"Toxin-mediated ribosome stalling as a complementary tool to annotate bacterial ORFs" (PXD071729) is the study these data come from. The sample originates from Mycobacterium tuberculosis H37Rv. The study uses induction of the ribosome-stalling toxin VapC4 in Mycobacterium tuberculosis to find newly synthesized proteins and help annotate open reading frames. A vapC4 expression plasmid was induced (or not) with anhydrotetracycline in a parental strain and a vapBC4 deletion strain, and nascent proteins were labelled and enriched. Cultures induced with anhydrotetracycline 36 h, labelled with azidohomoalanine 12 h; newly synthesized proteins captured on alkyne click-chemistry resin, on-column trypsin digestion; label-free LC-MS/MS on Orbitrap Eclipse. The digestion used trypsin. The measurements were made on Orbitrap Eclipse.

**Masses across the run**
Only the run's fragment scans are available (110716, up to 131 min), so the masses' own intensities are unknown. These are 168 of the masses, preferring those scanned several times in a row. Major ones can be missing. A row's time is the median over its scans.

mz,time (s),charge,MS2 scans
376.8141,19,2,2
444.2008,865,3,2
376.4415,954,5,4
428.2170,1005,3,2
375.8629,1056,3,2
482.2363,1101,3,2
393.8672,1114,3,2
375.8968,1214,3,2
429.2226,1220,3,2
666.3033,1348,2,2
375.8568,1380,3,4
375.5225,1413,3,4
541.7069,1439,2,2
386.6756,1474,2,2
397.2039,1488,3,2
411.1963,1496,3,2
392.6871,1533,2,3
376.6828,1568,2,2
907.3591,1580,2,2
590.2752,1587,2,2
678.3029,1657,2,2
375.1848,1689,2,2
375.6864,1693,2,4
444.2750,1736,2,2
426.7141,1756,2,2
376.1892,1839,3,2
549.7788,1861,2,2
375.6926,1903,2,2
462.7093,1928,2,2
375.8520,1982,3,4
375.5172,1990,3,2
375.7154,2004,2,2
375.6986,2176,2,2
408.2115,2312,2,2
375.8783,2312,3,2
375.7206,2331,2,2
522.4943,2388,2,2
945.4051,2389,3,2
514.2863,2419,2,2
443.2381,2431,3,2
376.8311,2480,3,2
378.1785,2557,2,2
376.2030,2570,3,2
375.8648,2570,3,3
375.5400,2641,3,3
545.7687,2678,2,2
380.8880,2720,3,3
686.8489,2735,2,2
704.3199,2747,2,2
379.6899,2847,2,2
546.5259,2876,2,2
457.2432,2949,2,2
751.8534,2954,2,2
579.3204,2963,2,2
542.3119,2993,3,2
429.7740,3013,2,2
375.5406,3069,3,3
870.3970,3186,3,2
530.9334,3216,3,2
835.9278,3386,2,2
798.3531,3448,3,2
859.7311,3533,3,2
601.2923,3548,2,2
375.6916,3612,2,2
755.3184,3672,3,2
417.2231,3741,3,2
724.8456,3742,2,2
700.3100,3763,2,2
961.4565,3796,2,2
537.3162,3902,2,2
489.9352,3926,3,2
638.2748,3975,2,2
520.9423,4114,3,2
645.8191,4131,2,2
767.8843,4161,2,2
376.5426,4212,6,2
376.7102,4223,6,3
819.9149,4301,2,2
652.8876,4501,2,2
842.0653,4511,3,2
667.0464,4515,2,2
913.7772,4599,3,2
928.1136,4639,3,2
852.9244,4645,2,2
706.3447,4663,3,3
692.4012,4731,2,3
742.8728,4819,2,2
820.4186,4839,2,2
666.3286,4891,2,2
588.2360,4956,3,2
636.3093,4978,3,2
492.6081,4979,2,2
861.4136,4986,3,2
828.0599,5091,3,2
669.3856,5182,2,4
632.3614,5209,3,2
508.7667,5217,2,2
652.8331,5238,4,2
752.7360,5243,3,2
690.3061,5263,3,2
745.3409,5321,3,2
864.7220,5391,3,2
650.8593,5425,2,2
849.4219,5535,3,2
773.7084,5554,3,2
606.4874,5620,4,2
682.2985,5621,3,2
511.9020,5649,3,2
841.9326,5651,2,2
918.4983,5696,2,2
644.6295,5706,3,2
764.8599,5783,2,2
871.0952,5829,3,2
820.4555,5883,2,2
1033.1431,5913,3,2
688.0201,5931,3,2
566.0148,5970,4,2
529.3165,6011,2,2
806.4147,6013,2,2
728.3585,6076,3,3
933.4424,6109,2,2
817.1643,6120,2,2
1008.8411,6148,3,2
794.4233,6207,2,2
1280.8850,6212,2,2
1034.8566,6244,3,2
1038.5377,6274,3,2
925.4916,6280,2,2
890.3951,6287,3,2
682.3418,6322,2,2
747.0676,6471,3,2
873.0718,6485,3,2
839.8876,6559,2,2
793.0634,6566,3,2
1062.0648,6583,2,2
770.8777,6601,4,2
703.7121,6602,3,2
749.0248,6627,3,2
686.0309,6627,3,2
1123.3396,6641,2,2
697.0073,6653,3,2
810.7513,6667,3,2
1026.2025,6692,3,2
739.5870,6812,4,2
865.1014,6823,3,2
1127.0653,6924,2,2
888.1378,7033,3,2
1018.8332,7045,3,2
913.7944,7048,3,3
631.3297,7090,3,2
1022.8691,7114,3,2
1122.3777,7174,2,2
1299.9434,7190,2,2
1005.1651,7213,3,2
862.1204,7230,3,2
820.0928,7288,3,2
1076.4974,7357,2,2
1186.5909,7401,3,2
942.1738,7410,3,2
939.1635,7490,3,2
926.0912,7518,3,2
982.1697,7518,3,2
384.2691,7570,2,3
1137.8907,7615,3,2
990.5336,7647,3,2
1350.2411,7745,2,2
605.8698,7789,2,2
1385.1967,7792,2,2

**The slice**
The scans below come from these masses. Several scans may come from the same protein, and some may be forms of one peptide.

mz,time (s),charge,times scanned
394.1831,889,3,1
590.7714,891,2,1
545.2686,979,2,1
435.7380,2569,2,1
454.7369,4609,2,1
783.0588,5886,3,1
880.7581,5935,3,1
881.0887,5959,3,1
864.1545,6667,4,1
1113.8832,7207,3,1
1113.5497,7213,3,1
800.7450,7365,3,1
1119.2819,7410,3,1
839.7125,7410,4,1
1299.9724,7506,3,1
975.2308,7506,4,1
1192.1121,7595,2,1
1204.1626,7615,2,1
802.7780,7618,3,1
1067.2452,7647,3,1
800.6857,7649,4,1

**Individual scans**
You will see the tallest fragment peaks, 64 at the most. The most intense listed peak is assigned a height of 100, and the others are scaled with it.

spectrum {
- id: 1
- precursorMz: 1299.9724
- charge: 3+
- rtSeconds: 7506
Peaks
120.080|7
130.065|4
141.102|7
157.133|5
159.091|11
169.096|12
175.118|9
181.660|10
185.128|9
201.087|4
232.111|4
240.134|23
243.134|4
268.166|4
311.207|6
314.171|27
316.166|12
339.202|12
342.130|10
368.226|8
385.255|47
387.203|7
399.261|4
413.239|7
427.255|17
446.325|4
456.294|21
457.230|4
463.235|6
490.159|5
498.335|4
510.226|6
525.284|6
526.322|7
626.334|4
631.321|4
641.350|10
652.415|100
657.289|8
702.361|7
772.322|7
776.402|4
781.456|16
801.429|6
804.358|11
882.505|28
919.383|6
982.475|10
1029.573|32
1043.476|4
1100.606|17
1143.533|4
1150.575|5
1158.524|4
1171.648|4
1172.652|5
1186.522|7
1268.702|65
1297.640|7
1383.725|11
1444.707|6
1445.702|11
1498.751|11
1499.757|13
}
Leading candidate: LAELVDPDEPAFFPAAVWTAC[Carbamidomethyl]VDDPAAFTEPVAPLR
P(correct): 99%
Explained peaks:
F immonium: 120.080
PA-CO internal: 141.102
a2: 157.133
W immonium: 159.091
PA internal: 169.096
y1: 175.118
b2: 185.128
AE internal: 201.087
PAA internal: 240.134
EL internal: 243.134
PVA internal: 268.166
b3: 314.171
PAF internal: 316.166
PAAV internal: 339.202
PDE internal: 342.130
y3-NH3: 368.226
y3: 385.255
VWT internal: 387.203
a4: 399.261
AELV internal: 413.239
b4: 427.255
y4: 456.294
ELVD internal: 457.230
PAFF internal: 463.235
C[Carbamidomethyl]VDD internal: 490.159
PAAVW internal: 525.284
b5: 526.322
y12-NH3(2+): 626.334
PAFFPA internal: 631.321
b6: 641.350
y6: 652.415
PDEPAF internal: 657.289
y7: 781.456
y8: 882.505
b9: 982.475
y9: 1029.573
y10: 1100.606
y11: 1171.648
y11 13C: 1172.652
y12: 1268.702
b12: 1297.640
y13: 1383.725
b13: 1444.707
y14: 1498.751
y14 13C: 1499.757

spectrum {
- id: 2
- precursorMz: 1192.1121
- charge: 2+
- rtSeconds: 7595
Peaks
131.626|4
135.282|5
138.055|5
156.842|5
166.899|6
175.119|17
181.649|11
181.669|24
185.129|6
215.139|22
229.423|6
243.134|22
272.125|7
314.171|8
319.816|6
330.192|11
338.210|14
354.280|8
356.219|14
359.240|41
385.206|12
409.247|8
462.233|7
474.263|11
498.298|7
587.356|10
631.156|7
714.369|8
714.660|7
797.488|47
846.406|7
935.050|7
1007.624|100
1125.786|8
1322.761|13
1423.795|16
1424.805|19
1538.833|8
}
Leading candidate: ELLAAESMDTEWPLPLLDLAR
P(correct): 99%
Explained peaks:
y1: 175.119
LA internal: 185.129
a2: 215.139
b2: 243.134
AAE internal: 272.125
b3-H2O: 338.210
b3: 356.219
y3: 359.240
LAAE internal: 385.206
b4-H2O: 409.247
y4: 474.263
b5: 498.298
y5: 587.356
b7: 714.369
y7: 797.488
y9: 1007.624
y11: 1322.761
y12: 1423.795
y12 13C: 1424.805
y13: 1538.833

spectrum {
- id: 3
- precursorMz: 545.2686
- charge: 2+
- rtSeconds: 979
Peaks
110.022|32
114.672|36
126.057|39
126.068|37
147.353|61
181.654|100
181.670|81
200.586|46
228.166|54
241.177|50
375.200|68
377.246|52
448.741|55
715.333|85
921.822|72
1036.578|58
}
Leading candidate: IASDRGDAER
P(correct): 60%
Alternative assignments: something else (40%)
Explained peaks:
y3: 375.200
b7: 715.333

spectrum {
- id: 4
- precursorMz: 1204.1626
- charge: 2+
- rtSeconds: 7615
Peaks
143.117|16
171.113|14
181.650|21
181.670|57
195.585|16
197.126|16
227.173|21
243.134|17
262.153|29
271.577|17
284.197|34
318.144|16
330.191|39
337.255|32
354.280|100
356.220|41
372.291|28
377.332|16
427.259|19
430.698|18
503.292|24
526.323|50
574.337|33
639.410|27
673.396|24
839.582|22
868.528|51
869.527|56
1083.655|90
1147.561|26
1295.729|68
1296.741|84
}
Leading candidate: AVLIELLDDEPDPVTLVAQLSR with an M+1 precursor
P(correct): 90%
Explained peaks:
a2: 143.117
b2: 171.113
IE internal: 243.134
y2: 262.153
b3: 284.197
LIE internal: 356.220
y4: 503.292
b5: 526.323
y5: 574.337
b6: 639.410
y6: 673.396
y8-H2O: 869.527
y10: 1083.655
y12: 1295.729
y12 13C: 1296.741

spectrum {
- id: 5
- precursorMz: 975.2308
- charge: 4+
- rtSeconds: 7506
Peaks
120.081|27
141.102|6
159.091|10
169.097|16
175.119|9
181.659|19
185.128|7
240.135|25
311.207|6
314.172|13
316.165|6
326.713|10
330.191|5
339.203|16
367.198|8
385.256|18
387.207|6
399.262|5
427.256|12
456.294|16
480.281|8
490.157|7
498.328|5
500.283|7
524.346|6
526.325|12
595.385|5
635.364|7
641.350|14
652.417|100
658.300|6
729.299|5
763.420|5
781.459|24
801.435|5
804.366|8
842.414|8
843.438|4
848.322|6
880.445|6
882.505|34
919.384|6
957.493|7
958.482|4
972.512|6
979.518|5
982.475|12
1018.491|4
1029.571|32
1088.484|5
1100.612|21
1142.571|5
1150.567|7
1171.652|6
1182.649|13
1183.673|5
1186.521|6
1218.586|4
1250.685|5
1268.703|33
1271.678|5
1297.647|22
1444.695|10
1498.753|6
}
Same neutral mass as scan 1, at another charge and at about the same time. Recurring here: scan 1's y6, y7, y8, y9, y10, y11, y12 and y14.
Leading candidate: LAELVDPDEPAFFPAAVWTAC[Carbamidomethyl]VDDPAAFTEPVAPLR
P(correct): 99%
Explained peaks:
F immonium: 120.081
PA-CO internal: 141.102
W immonium: 159.091
PA internal: 169.097
y1: 175.119
b2: 185.128
PAA internal: 240.135
b3: 314.172
PAF internal: 316.165
y6(2+): 326.713
PAAV internal: 339.203
y3: 385.256
VWT internal: 387.207
a4: 399.262
b4: 427.256
y4: 456.294
a5: 498.328
b5: 526.325
b6: 641.350
y6: 652.417
y7: 781.459
y8: 882.505
b9: 982.475
y9: 1029.571
y10: 1100.612
b11: 1150.567
y11: 1171.652
y12-H2O: 1250.685
y12: 1268.703
b13: 1444.695
y14: 1498.753

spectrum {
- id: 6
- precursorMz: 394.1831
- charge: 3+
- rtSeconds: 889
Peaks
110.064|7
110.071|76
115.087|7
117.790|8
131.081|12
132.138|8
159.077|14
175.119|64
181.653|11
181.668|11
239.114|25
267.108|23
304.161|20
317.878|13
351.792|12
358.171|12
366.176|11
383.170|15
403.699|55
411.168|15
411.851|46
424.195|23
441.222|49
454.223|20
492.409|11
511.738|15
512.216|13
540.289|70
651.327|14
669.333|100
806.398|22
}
Leading candidate: TGDTHEVHER
P(correct): 99%
Explained peaks:
H immonium: 110.071
a2: 131.081
b2: 159.077
y1: 175.119
TH internal: 239.114
HE internal: 267.108
y2: 304.161
HEV internal: 366.176
y6(2+): 403.699
y3-NH3: 424.195
y3: 441.222
y7(2+): 454.223
y8(2+): 511.738
b5: 512.216
y4: 540.289
y5-H2O: 651.327
y5: 669.333
y6: 806.398

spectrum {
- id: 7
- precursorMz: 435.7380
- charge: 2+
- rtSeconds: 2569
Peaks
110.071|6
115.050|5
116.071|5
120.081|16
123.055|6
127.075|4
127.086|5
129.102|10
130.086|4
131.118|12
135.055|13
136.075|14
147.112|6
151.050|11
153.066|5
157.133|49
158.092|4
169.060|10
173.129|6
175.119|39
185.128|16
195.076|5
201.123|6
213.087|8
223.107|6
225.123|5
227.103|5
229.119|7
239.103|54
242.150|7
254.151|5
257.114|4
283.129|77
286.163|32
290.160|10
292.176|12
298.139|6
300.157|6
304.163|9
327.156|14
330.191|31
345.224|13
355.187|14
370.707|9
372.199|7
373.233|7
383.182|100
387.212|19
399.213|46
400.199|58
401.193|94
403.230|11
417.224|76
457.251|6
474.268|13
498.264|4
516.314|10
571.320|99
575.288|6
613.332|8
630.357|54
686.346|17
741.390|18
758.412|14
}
Leading candidate: ALDPEAVR
P(correct): 99%
Explained peaks:
a2: 157.133
y1-NH3: 158.092
y1: 175.119
b2: 185.128
y5(2+): 286.163
PEA internal: 298.139
b3: 300.157
y3: 345.224
y4: 474.268
y5: 571.320
y6: 686.346

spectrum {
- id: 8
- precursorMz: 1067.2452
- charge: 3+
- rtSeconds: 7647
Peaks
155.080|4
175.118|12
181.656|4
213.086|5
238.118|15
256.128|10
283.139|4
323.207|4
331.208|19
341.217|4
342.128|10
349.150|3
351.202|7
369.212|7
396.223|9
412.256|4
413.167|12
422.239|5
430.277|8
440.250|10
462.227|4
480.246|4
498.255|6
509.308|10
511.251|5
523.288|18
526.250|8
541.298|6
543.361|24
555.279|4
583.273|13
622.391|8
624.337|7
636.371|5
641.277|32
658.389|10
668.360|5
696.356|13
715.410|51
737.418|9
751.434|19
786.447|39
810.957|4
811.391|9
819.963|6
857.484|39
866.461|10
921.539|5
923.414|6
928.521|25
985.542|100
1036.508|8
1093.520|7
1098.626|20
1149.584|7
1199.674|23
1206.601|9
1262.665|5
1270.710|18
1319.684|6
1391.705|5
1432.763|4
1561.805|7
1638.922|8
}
Leading candidate: GIPDEAIDPGGALLLEPGTLATLGAAAGDLVGVR
P(correct): 99%
Explained peaks:
PG internal: 155.080
y1: 175.118
PD internal: 213.086
PGT-H2O internal: 238.118
PGT internal: 256.128
PGGA internal: 283.139
y3: 331.208
PDE internal: 342.128
PGTL internal: 369.212
PGGAL internal: 396.223
PDEA internal: 413.167
y4: 430.277
PGTLA internal: 440.250
PGGALL internal: 509.308
PDEAI internal: 526.250
y12-NH3(2+): 541.298
y5: 543.361
a6: 555.279
b6: 583.273
PDEAID internal: 641.277
y6: 658.389
a7: 668.360
b7: 696.356
y7: 715.410
y8: 786.447
y18-H2O(2+): 810.957
b8: 811.391
y18(2+): 819.963
y9: 857.484
y10: 928.521
y11: 985.542
b12: 1093.520
y12: 1098.626
y13: 1199.674
b13: 1206.601
y14: 1270.710
b14: 1319.684
b15: 1432.763
b16: 1561.805
y18: 1638.922

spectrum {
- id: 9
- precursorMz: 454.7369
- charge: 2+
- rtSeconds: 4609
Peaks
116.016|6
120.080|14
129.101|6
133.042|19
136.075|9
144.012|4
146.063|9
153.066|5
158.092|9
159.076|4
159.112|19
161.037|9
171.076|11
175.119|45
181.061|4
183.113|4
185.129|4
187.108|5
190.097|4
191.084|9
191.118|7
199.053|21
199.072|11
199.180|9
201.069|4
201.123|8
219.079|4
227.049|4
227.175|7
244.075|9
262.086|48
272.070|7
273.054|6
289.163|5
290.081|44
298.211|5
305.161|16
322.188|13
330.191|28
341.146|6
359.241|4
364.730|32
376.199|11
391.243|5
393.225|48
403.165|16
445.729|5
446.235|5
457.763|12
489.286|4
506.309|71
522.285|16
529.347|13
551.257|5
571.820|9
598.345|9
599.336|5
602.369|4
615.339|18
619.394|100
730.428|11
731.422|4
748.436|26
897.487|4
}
Leading candidate: C[Carbamidomethyl]ELLAFR
P(correct): 99%
Explained peaks:
F immonium: 120.080
a1: 133.042
y1-NH3: 158.092
y1: 175.119
LA internal: 185.129
LL-CO internal: 199.180
LL internal: 227.175
a2: 262.086
b2-H2O: 272.070
b2: 290.081
LLA internal: 298.211
y2-NH3: 305.161
y2: 322.188
y3-NH3: 376.199
y3: 393.225
b3: 403.165
precursor-H2O(2+): 445.729
precursor-H2O(2+) 13C: 446.235
y4-NH3: 489.286
y4: 506.309
y5-NH3: 602.369
y5: 619.394
y6-H2O: 730.428
y6: 748.436

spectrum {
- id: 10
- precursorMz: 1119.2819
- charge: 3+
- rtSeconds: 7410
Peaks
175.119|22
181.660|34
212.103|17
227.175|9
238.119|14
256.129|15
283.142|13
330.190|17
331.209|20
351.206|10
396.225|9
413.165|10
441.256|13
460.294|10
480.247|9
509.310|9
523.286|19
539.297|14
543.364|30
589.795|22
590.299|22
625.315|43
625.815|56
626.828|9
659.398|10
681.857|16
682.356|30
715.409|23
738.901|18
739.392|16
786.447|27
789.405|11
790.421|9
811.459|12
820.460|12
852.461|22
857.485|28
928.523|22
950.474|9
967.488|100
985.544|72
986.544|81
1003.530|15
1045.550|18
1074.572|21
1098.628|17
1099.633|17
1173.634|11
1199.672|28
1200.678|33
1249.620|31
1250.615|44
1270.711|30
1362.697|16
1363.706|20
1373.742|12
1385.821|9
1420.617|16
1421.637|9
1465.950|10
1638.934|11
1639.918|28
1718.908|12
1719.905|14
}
Relative to scan 8, the neutral mass is about 156.11 Da heavier. Recurring here: scan 8's y8, y9, y10, y11, y12, y13, y14 and y18. Shifted by that mass: scan 8's b7 to 852.461 (b8 here), b8 to 967.488 (b9 here), b12 to 1249.620 (b13 here), b13 to 1362.697 (b14 here).
Leading candidate: RGIPDEAIDPGGALLLEPGTLATLGAAAGDLVGVR
P(correct): 99%
Explained peaks:
y1: 175.119
PGG internal: 212.103
LL internal: 227.175
PGT-H2O internal: 238.119
PGT internal: 256.129
PGGA internal: 283.142
y3: 331.209
PGGAL internal: 396.225
PDEA internal: 413.165
PGGALL internal: 509.310
b5: 539.297
y5: 543.364
b12(2+): 589.795
b12(2+) 13C: 590.299
b13(2+): 625.315
b13(2+) 13C: 625.815
b14(2+): 681.857
y7: 715.409
y8: 786.447
y18-NH3(2+): 811.459
b8: 852.461
y9: 857.485
y10: 928.523
b9: 967.488
y11: 985.544
y11 13C: 986.544
y12: 1098.628
y12 13C: 1099.633
y13: 1199.672
y13 13C: 1200.678
b13: 1249.620
b13 13C: 1250.615
y14: 1270.711
b14: 1362.697
b14 13C: 1363.706
y18: 1638.934

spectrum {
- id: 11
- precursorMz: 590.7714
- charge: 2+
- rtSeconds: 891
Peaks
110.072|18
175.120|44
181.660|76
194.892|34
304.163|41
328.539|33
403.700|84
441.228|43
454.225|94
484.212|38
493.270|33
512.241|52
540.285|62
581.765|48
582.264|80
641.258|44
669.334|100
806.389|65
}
The same neutral mass as scan 6, at another charge and at about the same time. Shared peaks include scan 6's y1, y2, y4, y5, y6, y6(2+) and y7(2+).
Leading candidate: TGDTHEVHER
P(correct): 99%
Explained peaks:
H immonium: 110.072
y1: 175.120
y2: 304.163
y6(2+): 403.700
y7(2+): 454.225
y4: 540.285
precursor-H2O(2+): 581.765
precursor-NH3(2+): 582.264
b6: 641.258
y5: 669.334
y6: 806.389

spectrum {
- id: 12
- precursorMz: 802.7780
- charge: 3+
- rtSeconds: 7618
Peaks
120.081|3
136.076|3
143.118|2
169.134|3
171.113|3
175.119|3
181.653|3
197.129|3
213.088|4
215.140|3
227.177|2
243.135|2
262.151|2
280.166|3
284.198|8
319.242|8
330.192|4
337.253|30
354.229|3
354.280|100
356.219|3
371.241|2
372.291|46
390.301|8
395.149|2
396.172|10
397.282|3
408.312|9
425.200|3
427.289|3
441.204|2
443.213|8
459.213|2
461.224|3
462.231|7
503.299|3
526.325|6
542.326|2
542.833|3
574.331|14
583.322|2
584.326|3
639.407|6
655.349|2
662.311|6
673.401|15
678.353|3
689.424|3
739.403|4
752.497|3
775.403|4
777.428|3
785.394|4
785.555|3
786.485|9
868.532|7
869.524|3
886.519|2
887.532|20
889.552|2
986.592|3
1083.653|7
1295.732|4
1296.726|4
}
Leading candidate: AVLIELLDDEPDPVTLVAQLSR
P(correct): 99%
Explained peaks:
a2: 143.118
b2: 171.113
y1: 175.119
y2: 262.151
b3: 284.198
LIE internal: 356.219
b4: 397.282
y4: 503.299
b5: 526.325
y10(2+): 542.326
y5: 574.331
b6: 639.407
y6: 673.401
b7: 752.497
y7: 786.485
y8-H2O: 869.524
y8: 887.532
y9: 986.592
y10: 1083.653
y12: 1295.732
y12 13C: 1296.726

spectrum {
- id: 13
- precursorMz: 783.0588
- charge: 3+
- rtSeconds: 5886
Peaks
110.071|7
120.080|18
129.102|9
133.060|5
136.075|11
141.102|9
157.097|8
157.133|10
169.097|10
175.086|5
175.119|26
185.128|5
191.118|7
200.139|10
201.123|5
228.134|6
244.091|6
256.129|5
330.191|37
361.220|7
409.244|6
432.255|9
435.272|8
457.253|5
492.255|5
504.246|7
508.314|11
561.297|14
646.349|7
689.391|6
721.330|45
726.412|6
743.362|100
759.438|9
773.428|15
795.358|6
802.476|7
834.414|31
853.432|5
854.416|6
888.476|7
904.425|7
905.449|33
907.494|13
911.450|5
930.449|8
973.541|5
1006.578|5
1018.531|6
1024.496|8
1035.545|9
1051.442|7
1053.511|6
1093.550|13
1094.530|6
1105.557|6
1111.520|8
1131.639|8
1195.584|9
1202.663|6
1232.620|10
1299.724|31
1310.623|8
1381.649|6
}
Leading candidate: FAPPTLVNTEGDSLAIC[Carbamidomethyl]EASVR
P(correct): 90%
Explained peaks:
F immonium: 120.080
y1: 175.119
a2: 191.118
y3: 361.220
PPTL internal: 409.244
y4: 432.255
PPTLV internal: 508.314
y5: 561.297
y6: 721.330
b7: 726.412
y7: 834.414
y8: 905.449
y9: 1018.531
b10-NH3: 1053.511
y10: 1105.557

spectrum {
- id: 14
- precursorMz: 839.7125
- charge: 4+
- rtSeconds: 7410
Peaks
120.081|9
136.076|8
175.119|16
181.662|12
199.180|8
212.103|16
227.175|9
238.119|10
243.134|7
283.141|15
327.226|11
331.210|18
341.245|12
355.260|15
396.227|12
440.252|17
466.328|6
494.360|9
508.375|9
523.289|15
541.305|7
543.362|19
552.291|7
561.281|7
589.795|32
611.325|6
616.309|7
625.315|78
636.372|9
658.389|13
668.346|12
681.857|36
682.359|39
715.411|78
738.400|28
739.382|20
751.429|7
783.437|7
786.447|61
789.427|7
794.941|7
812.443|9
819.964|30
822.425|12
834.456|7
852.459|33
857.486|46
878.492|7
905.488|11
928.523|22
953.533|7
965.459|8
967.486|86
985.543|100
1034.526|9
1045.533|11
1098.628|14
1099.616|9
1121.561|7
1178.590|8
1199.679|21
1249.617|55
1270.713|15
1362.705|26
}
The same neutral mass as scan 10, at another charge and at about the same time. The peaks in common include that scan's y7, y8, y9, y10, y11, y12, y13 and y14.
Leading candidate: RGIPDEAIDPGGALLLEPGTLATLGAAAGDLVGVR
P(correct): 99%
Explained peaks:
y1: 175.119
LL-CO internal: 199.180
PGG internal: 212.103
LL internal: 227.175
LE internal: 243.134
PGGA internal: 283.141
y3: 331.210
PGGAL internal: 396.227
PGTLA internal: 440.252
y12-NH3(2+): 541.305
y5: 543.362
b11(2+): 561.281
b12(2+): 589.795
b13-H2O(2+): 616.309
b13(2+): 625.315
y6: 658.389
b14(2+): 681.857
b14(2+) 13C: 682.359
y7: 715.411
b15(2+): 738.400
b7: 739.382
y8: 786.447
b16(2+): 794.941
y18(2+): 819.964
b8-H2O: 834.456
b8: 852.459
y9: 857.486
y10: 928.523
b9: 967.486
y11: 985.543
y12: 1098.628
b11: 1121.561
b12: 1178.590
y13: 1199.679
b13: 1249.617
y14: 1270.713
b14: 1362.705

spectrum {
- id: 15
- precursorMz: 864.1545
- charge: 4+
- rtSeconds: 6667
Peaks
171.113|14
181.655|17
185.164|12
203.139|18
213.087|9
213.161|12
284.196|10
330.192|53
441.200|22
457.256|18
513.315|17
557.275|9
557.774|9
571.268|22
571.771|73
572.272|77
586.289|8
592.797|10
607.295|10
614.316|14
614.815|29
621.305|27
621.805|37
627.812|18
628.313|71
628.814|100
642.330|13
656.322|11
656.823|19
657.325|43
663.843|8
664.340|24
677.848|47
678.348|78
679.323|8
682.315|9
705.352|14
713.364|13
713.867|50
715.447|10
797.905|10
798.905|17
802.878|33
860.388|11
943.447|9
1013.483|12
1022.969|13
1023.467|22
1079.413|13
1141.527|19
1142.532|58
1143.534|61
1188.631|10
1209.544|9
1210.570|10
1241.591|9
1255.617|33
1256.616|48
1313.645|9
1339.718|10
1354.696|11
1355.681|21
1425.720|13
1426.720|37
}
Leading candidate: LGADEAVHDMLGVTPDLDPITTLC[Carbamidomethyl]EHEEYGR
P(correct): 60%
Alternative assignments: something else (40%)
Explained peaks:
b2: 171.113
b7: 656.322
y17(3+): 682.315
b14(2+): 705.352
y13(2+): 802.878
y14(2+): 860.388
y17(2+): 1022.969
y17(2+) 13C: 1023.467
y8: 1079.413
y20-H2O(2+): 1142.532
b12: 1209.544

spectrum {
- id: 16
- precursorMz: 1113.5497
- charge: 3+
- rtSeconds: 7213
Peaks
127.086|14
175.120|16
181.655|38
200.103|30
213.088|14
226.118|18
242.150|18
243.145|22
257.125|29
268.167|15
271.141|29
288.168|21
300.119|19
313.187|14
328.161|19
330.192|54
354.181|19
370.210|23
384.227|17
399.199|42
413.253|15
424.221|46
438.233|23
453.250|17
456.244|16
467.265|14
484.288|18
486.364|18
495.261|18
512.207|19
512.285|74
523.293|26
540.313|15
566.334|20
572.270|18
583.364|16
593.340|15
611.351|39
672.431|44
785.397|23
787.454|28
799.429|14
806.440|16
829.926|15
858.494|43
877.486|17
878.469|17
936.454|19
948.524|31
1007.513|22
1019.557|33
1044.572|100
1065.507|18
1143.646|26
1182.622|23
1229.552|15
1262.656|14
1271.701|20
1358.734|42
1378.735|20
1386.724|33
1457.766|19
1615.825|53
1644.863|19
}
Leading candidate: EAAALAEQMPVTGAGAPDPDSPELAAALEEFIR with an M+1 precursor
P(correct): 60%
Alternative assignments: something else (40%)
Explained peaks:
y1: 175.120
b5-H2O: 438.233
b5: 456.244
y6: 806.440
y7: 877.486
y8: 948.524
y9: 1019.557
y12: 1358.734

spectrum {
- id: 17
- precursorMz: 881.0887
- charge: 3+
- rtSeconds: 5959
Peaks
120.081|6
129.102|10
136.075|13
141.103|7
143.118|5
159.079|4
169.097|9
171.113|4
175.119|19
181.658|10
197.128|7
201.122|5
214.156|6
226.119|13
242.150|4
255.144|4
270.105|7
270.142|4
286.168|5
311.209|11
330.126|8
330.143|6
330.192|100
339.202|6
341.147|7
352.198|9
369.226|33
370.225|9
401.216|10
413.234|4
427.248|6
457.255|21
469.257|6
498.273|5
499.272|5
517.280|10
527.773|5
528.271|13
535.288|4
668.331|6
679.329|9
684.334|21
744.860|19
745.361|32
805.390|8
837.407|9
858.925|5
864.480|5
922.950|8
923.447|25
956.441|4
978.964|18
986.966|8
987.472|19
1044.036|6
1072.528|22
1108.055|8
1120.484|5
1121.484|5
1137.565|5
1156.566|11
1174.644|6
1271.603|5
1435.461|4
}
Leading candidate: VDDPAGIQ[Deamidated]GALDGVYDRVDGEEPPR
P(correct): 90%
Explained peaks:
Y immonium: 136.075
y1: 175.119
PAG internal: 226.119
AGI internal: 242.150
y2-NH3: 255.144
b3: 330.126
DPAG internal: 341.147
y3-NH3: 352.198
y3: 369.226
y4: 498.273
y9(2+): 527.773
b7: 668.331
y6: 684.334
y13(2+): 744.860
y13(2+) 13C: 745.361
y15(2+): 858.925
y17(2+): 922.950
y18-NH3(2+): 978.964
y18(2+): 987.472
y20(2+): 1072.528
y21(2+): 1108.055
y22(2+): 1156.566
y24(2+): 1271.603

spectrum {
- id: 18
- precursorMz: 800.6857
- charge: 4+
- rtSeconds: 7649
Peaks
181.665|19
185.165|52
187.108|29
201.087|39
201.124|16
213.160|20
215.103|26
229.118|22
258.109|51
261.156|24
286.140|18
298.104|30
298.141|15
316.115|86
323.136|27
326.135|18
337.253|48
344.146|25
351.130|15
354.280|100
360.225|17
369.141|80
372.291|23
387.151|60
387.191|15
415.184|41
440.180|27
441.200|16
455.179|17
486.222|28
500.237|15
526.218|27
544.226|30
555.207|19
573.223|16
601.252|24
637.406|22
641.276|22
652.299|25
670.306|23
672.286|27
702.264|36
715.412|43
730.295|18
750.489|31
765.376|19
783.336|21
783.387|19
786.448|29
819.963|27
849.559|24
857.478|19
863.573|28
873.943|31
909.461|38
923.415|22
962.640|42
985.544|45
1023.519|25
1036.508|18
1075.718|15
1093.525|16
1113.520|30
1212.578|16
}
The same neutral mass as scan 8, at another charge and at about the same time. The peaks in common include scan 8's b12, y7, y8, y9, y11 and y18(2+).
Leading candidate: GIPDEAIDPGGALLLEPGTLATLGAAAGDLVGVR
P(correct): 60%
Alternative assignments: something else (40%)
Explained peaks:
y7: 715.412
y8: 786.448
y18(2+): 819.963
y9: 857.478
y11: 985.544
b12: 1093.525

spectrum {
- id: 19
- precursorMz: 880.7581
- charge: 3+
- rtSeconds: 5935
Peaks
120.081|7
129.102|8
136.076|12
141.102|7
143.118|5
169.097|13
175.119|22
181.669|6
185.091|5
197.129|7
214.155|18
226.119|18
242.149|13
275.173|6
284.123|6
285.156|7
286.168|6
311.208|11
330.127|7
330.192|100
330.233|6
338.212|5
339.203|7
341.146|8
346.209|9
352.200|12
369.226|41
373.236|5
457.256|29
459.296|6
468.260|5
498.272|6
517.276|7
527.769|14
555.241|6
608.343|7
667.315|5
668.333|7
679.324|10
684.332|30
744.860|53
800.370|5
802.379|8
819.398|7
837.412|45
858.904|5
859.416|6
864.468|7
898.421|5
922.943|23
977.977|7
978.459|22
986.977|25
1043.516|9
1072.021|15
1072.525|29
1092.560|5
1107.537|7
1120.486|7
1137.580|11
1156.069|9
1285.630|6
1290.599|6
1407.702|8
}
Compared with scan 17, this peptide measures about 0.99 Da lighter. Recurring here: that scan's b7, y1, y3, y4, y6, y9(2+), y13(2+) and y17(2+). Moved by the same mass, divided by the ion's charge: scan 17's y18(2+) to 986.977, y21(2+) to 1107.537, y22(2+) to 1156.069.
Leading candidate: VDDPAGIQGALDGVYDRVDGEEPPR
P(correct): 99%
Explained peaks:
Y immonium: 136.076
PA-CO internal: 141.102
PA internal: 169.097
y1: 175.119
PAG internal: 226.119
DPA internal: 284.123
b3: 330.127
PAGI internal: 339.203
DPAG internal: 341.146
y3-NH3: 352.200
y3: 369.226
y4: 498.272
y9(2+): 527.769
b6: 555.241
y6-NH3: 667.315
b7: 668.333
y6: 684.332
y13(2+): 744.860
y14(2+): 802.379
y15(2+): 858.904
y8: 898.421
y17(2+): 922.943
y18-H2O(2+): 977.977
y18-NH3(2+): 978.459
y18(2+): 986.977
y19(2+): 1043.516
b21(2+): 1072.021
b21(2+) 13C: 1072.525
y21(2+): 1107.537
y22(2+): 1156.069
Another precursor seems to contribute: QLIGNVSDEYALLAAGK (2+, m/z 881.47): b2 242.149, y3 275.173, y4 346.209, y5 459.296, y11 1137.580

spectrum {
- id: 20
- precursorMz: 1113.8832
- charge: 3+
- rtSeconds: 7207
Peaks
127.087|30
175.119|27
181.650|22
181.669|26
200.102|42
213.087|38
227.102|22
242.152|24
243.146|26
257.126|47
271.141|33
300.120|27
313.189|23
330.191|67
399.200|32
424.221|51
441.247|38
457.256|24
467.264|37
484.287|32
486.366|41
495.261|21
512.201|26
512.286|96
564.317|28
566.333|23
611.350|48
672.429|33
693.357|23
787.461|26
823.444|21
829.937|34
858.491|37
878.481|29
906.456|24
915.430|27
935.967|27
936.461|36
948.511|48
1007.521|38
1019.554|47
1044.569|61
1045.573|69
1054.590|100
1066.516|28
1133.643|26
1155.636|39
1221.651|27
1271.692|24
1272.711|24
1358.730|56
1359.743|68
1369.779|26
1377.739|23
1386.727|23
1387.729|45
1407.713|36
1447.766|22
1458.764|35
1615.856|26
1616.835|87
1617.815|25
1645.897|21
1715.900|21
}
Leading candidate: EAAALAEQMPVTGAGAPDPDSPELAAALEEFIR with an M+2 precursor
P(correct): 60%
Alternative assignments: something else (40%)
Explained peaks:
y1: 175.119
y4: 564.317
y5: 693.357
b9: 915.430
y8: 948.511
y9: 1019.554
y12: 1358.730
y12 13C: 1359.743

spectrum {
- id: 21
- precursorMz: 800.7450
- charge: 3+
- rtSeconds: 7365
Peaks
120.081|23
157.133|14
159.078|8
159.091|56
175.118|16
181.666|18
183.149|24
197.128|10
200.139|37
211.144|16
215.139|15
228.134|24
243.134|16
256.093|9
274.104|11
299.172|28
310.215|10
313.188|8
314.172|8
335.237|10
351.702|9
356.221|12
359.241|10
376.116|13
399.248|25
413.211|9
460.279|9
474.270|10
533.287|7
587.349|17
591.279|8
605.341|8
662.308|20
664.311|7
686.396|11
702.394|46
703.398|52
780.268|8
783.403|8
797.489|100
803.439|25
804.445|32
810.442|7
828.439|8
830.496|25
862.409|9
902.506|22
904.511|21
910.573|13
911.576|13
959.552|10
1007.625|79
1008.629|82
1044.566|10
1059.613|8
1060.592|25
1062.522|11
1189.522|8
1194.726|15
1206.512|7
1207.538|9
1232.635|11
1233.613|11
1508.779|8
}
Leading candidate: ELLAAESM[Oxidation]DTEWPLPLLDLAR with an M+1 precursor
P(correct): 95%
Explained peaks:
W immonium: 159.091
y1: 175.118
a2: 215.139
b2: 243.134
b3: 356.221
y3: 359.241
y7(2+): 399.248
y4: 474.270
y5: 587.349
y12-H2O(2+): 703.398
y7: 797.489
y8: 910.573
y8 13C: 911.576
y9: 1007.625
y9 13C: 1008.629
b11: 1206.512

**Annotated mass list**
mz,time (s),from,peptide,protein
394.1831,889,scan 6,TGDTHEVHER,Uncharacterized protein (I6Y897)
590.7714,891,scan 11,TGDTHEVHER,Uncharacterized protein (I6Y897)
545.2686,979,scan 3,IASDRGDAER (uncertain),"Uncharacterized protein (I6Y897), if the peptide is right"
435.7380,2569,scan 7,ALDPEAVR,Hypothetical arginine and alanine rich protein (P71649)
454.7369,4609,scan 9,C[Carbamidomethyl]ELLAFR,Uncharacterized protein (I6Y897)
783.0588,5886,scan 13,FAPPTLVNTEGDSLAIC[Carbamidomethyl]EASVR,Uncharacterized protein (I6Y897)
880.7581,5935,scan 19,VDDPAGIQGALDGVYDRVDGEEPPR,Uncharacterized protein (I6Y897)
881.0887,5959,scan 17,VDDPAGIQ[Deamidated]GALDGVYDRVDGEEPPR,Uncharacterized protein (I6Y897)
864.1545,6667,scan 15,LGADEAVHDMLGVTPDLDPITTLC[Carbamidomethyl]EHEEYGR (uncertain),"Uncharacterized protein (I6Y897), if the peptide is right"
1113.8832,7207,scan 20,EAAALAEQMPVTGAGAPDPDSPELAAALEEFIR with an M+2 precursor (uncertain),"Uncharacterized protein (I6Y897), if the peptide is right"
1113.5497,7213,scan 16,EAAALAEQMPVTGAGAPDPDSPELAAALEEFIR with an M+1 precursor (uncertain),"Uncharacterized protein (I6Y897), if the peptide is right"
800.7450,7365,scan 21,ELLAAESM[Oxidation]DTEWPLPLLDLAR with an M+1 precursor,Uncharacterized protein (I6Y897)
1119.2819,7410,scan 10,RGIPDEAIDPGGALLLEPGTLATLGAAAGDLVGVR,Uncharacterized protein (I6Y897)
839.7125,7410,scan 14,RGIPDEAIDPGGALLLEPGTLATLGAAAGDLVGVR,Uncharacterized protein (I6Y897)
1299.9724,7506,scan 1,LAELVDPDEPAFFPAAVWTAC[Carbamidomethyl]VDDPAAFTEPVAPLR,Uncharacterized protein (I6Y897)
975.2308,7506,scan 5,LAELVDPDEPAFFPAAVWTAC[Carbamidomethyl]VDDPAAFTEPVAPLR,Uncharacterized protein (I6Y897)
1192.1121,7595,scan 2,ELLAAESMDTEWPLPLLDLAR,Uncharacterized protein (I6Y897)
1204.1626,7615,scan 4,AVLIELLDDEPDPVTLVAQLSR with an M+1 precursor,Uncharacterized protein (I6Y897)
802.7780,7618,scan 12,AVLIELLDDEPDPVTLVAQLSR,Uncharacterized protein (I6Y897)
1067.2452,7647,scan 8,GIPDEAIDPGGALLLEPGTLATLGAAAGDLVGVR,Uncharacterized protein (I6Y897)
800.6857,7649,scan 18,GIPDEAIDPGGALLLEPGTLATLGAAAGDLVGVR (uncertain),"Uncharacterized protein (I6Y897), if the peptide is right"

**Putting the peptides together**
- Scans 1, 2, 4, 5, 6, 8, 9, 10, 11, 12, 13, 14, 17, 19 and 21: 9 peptides of Uncharacterized protein (Rv0613c, I6Y897). These scans cover residues 129-163, 187-222, 253-259, 386-406, 584-593, 631-652 and 654-700 of its 855 residues. Scans 3, 15, 16, 18 and 20 may belong here too.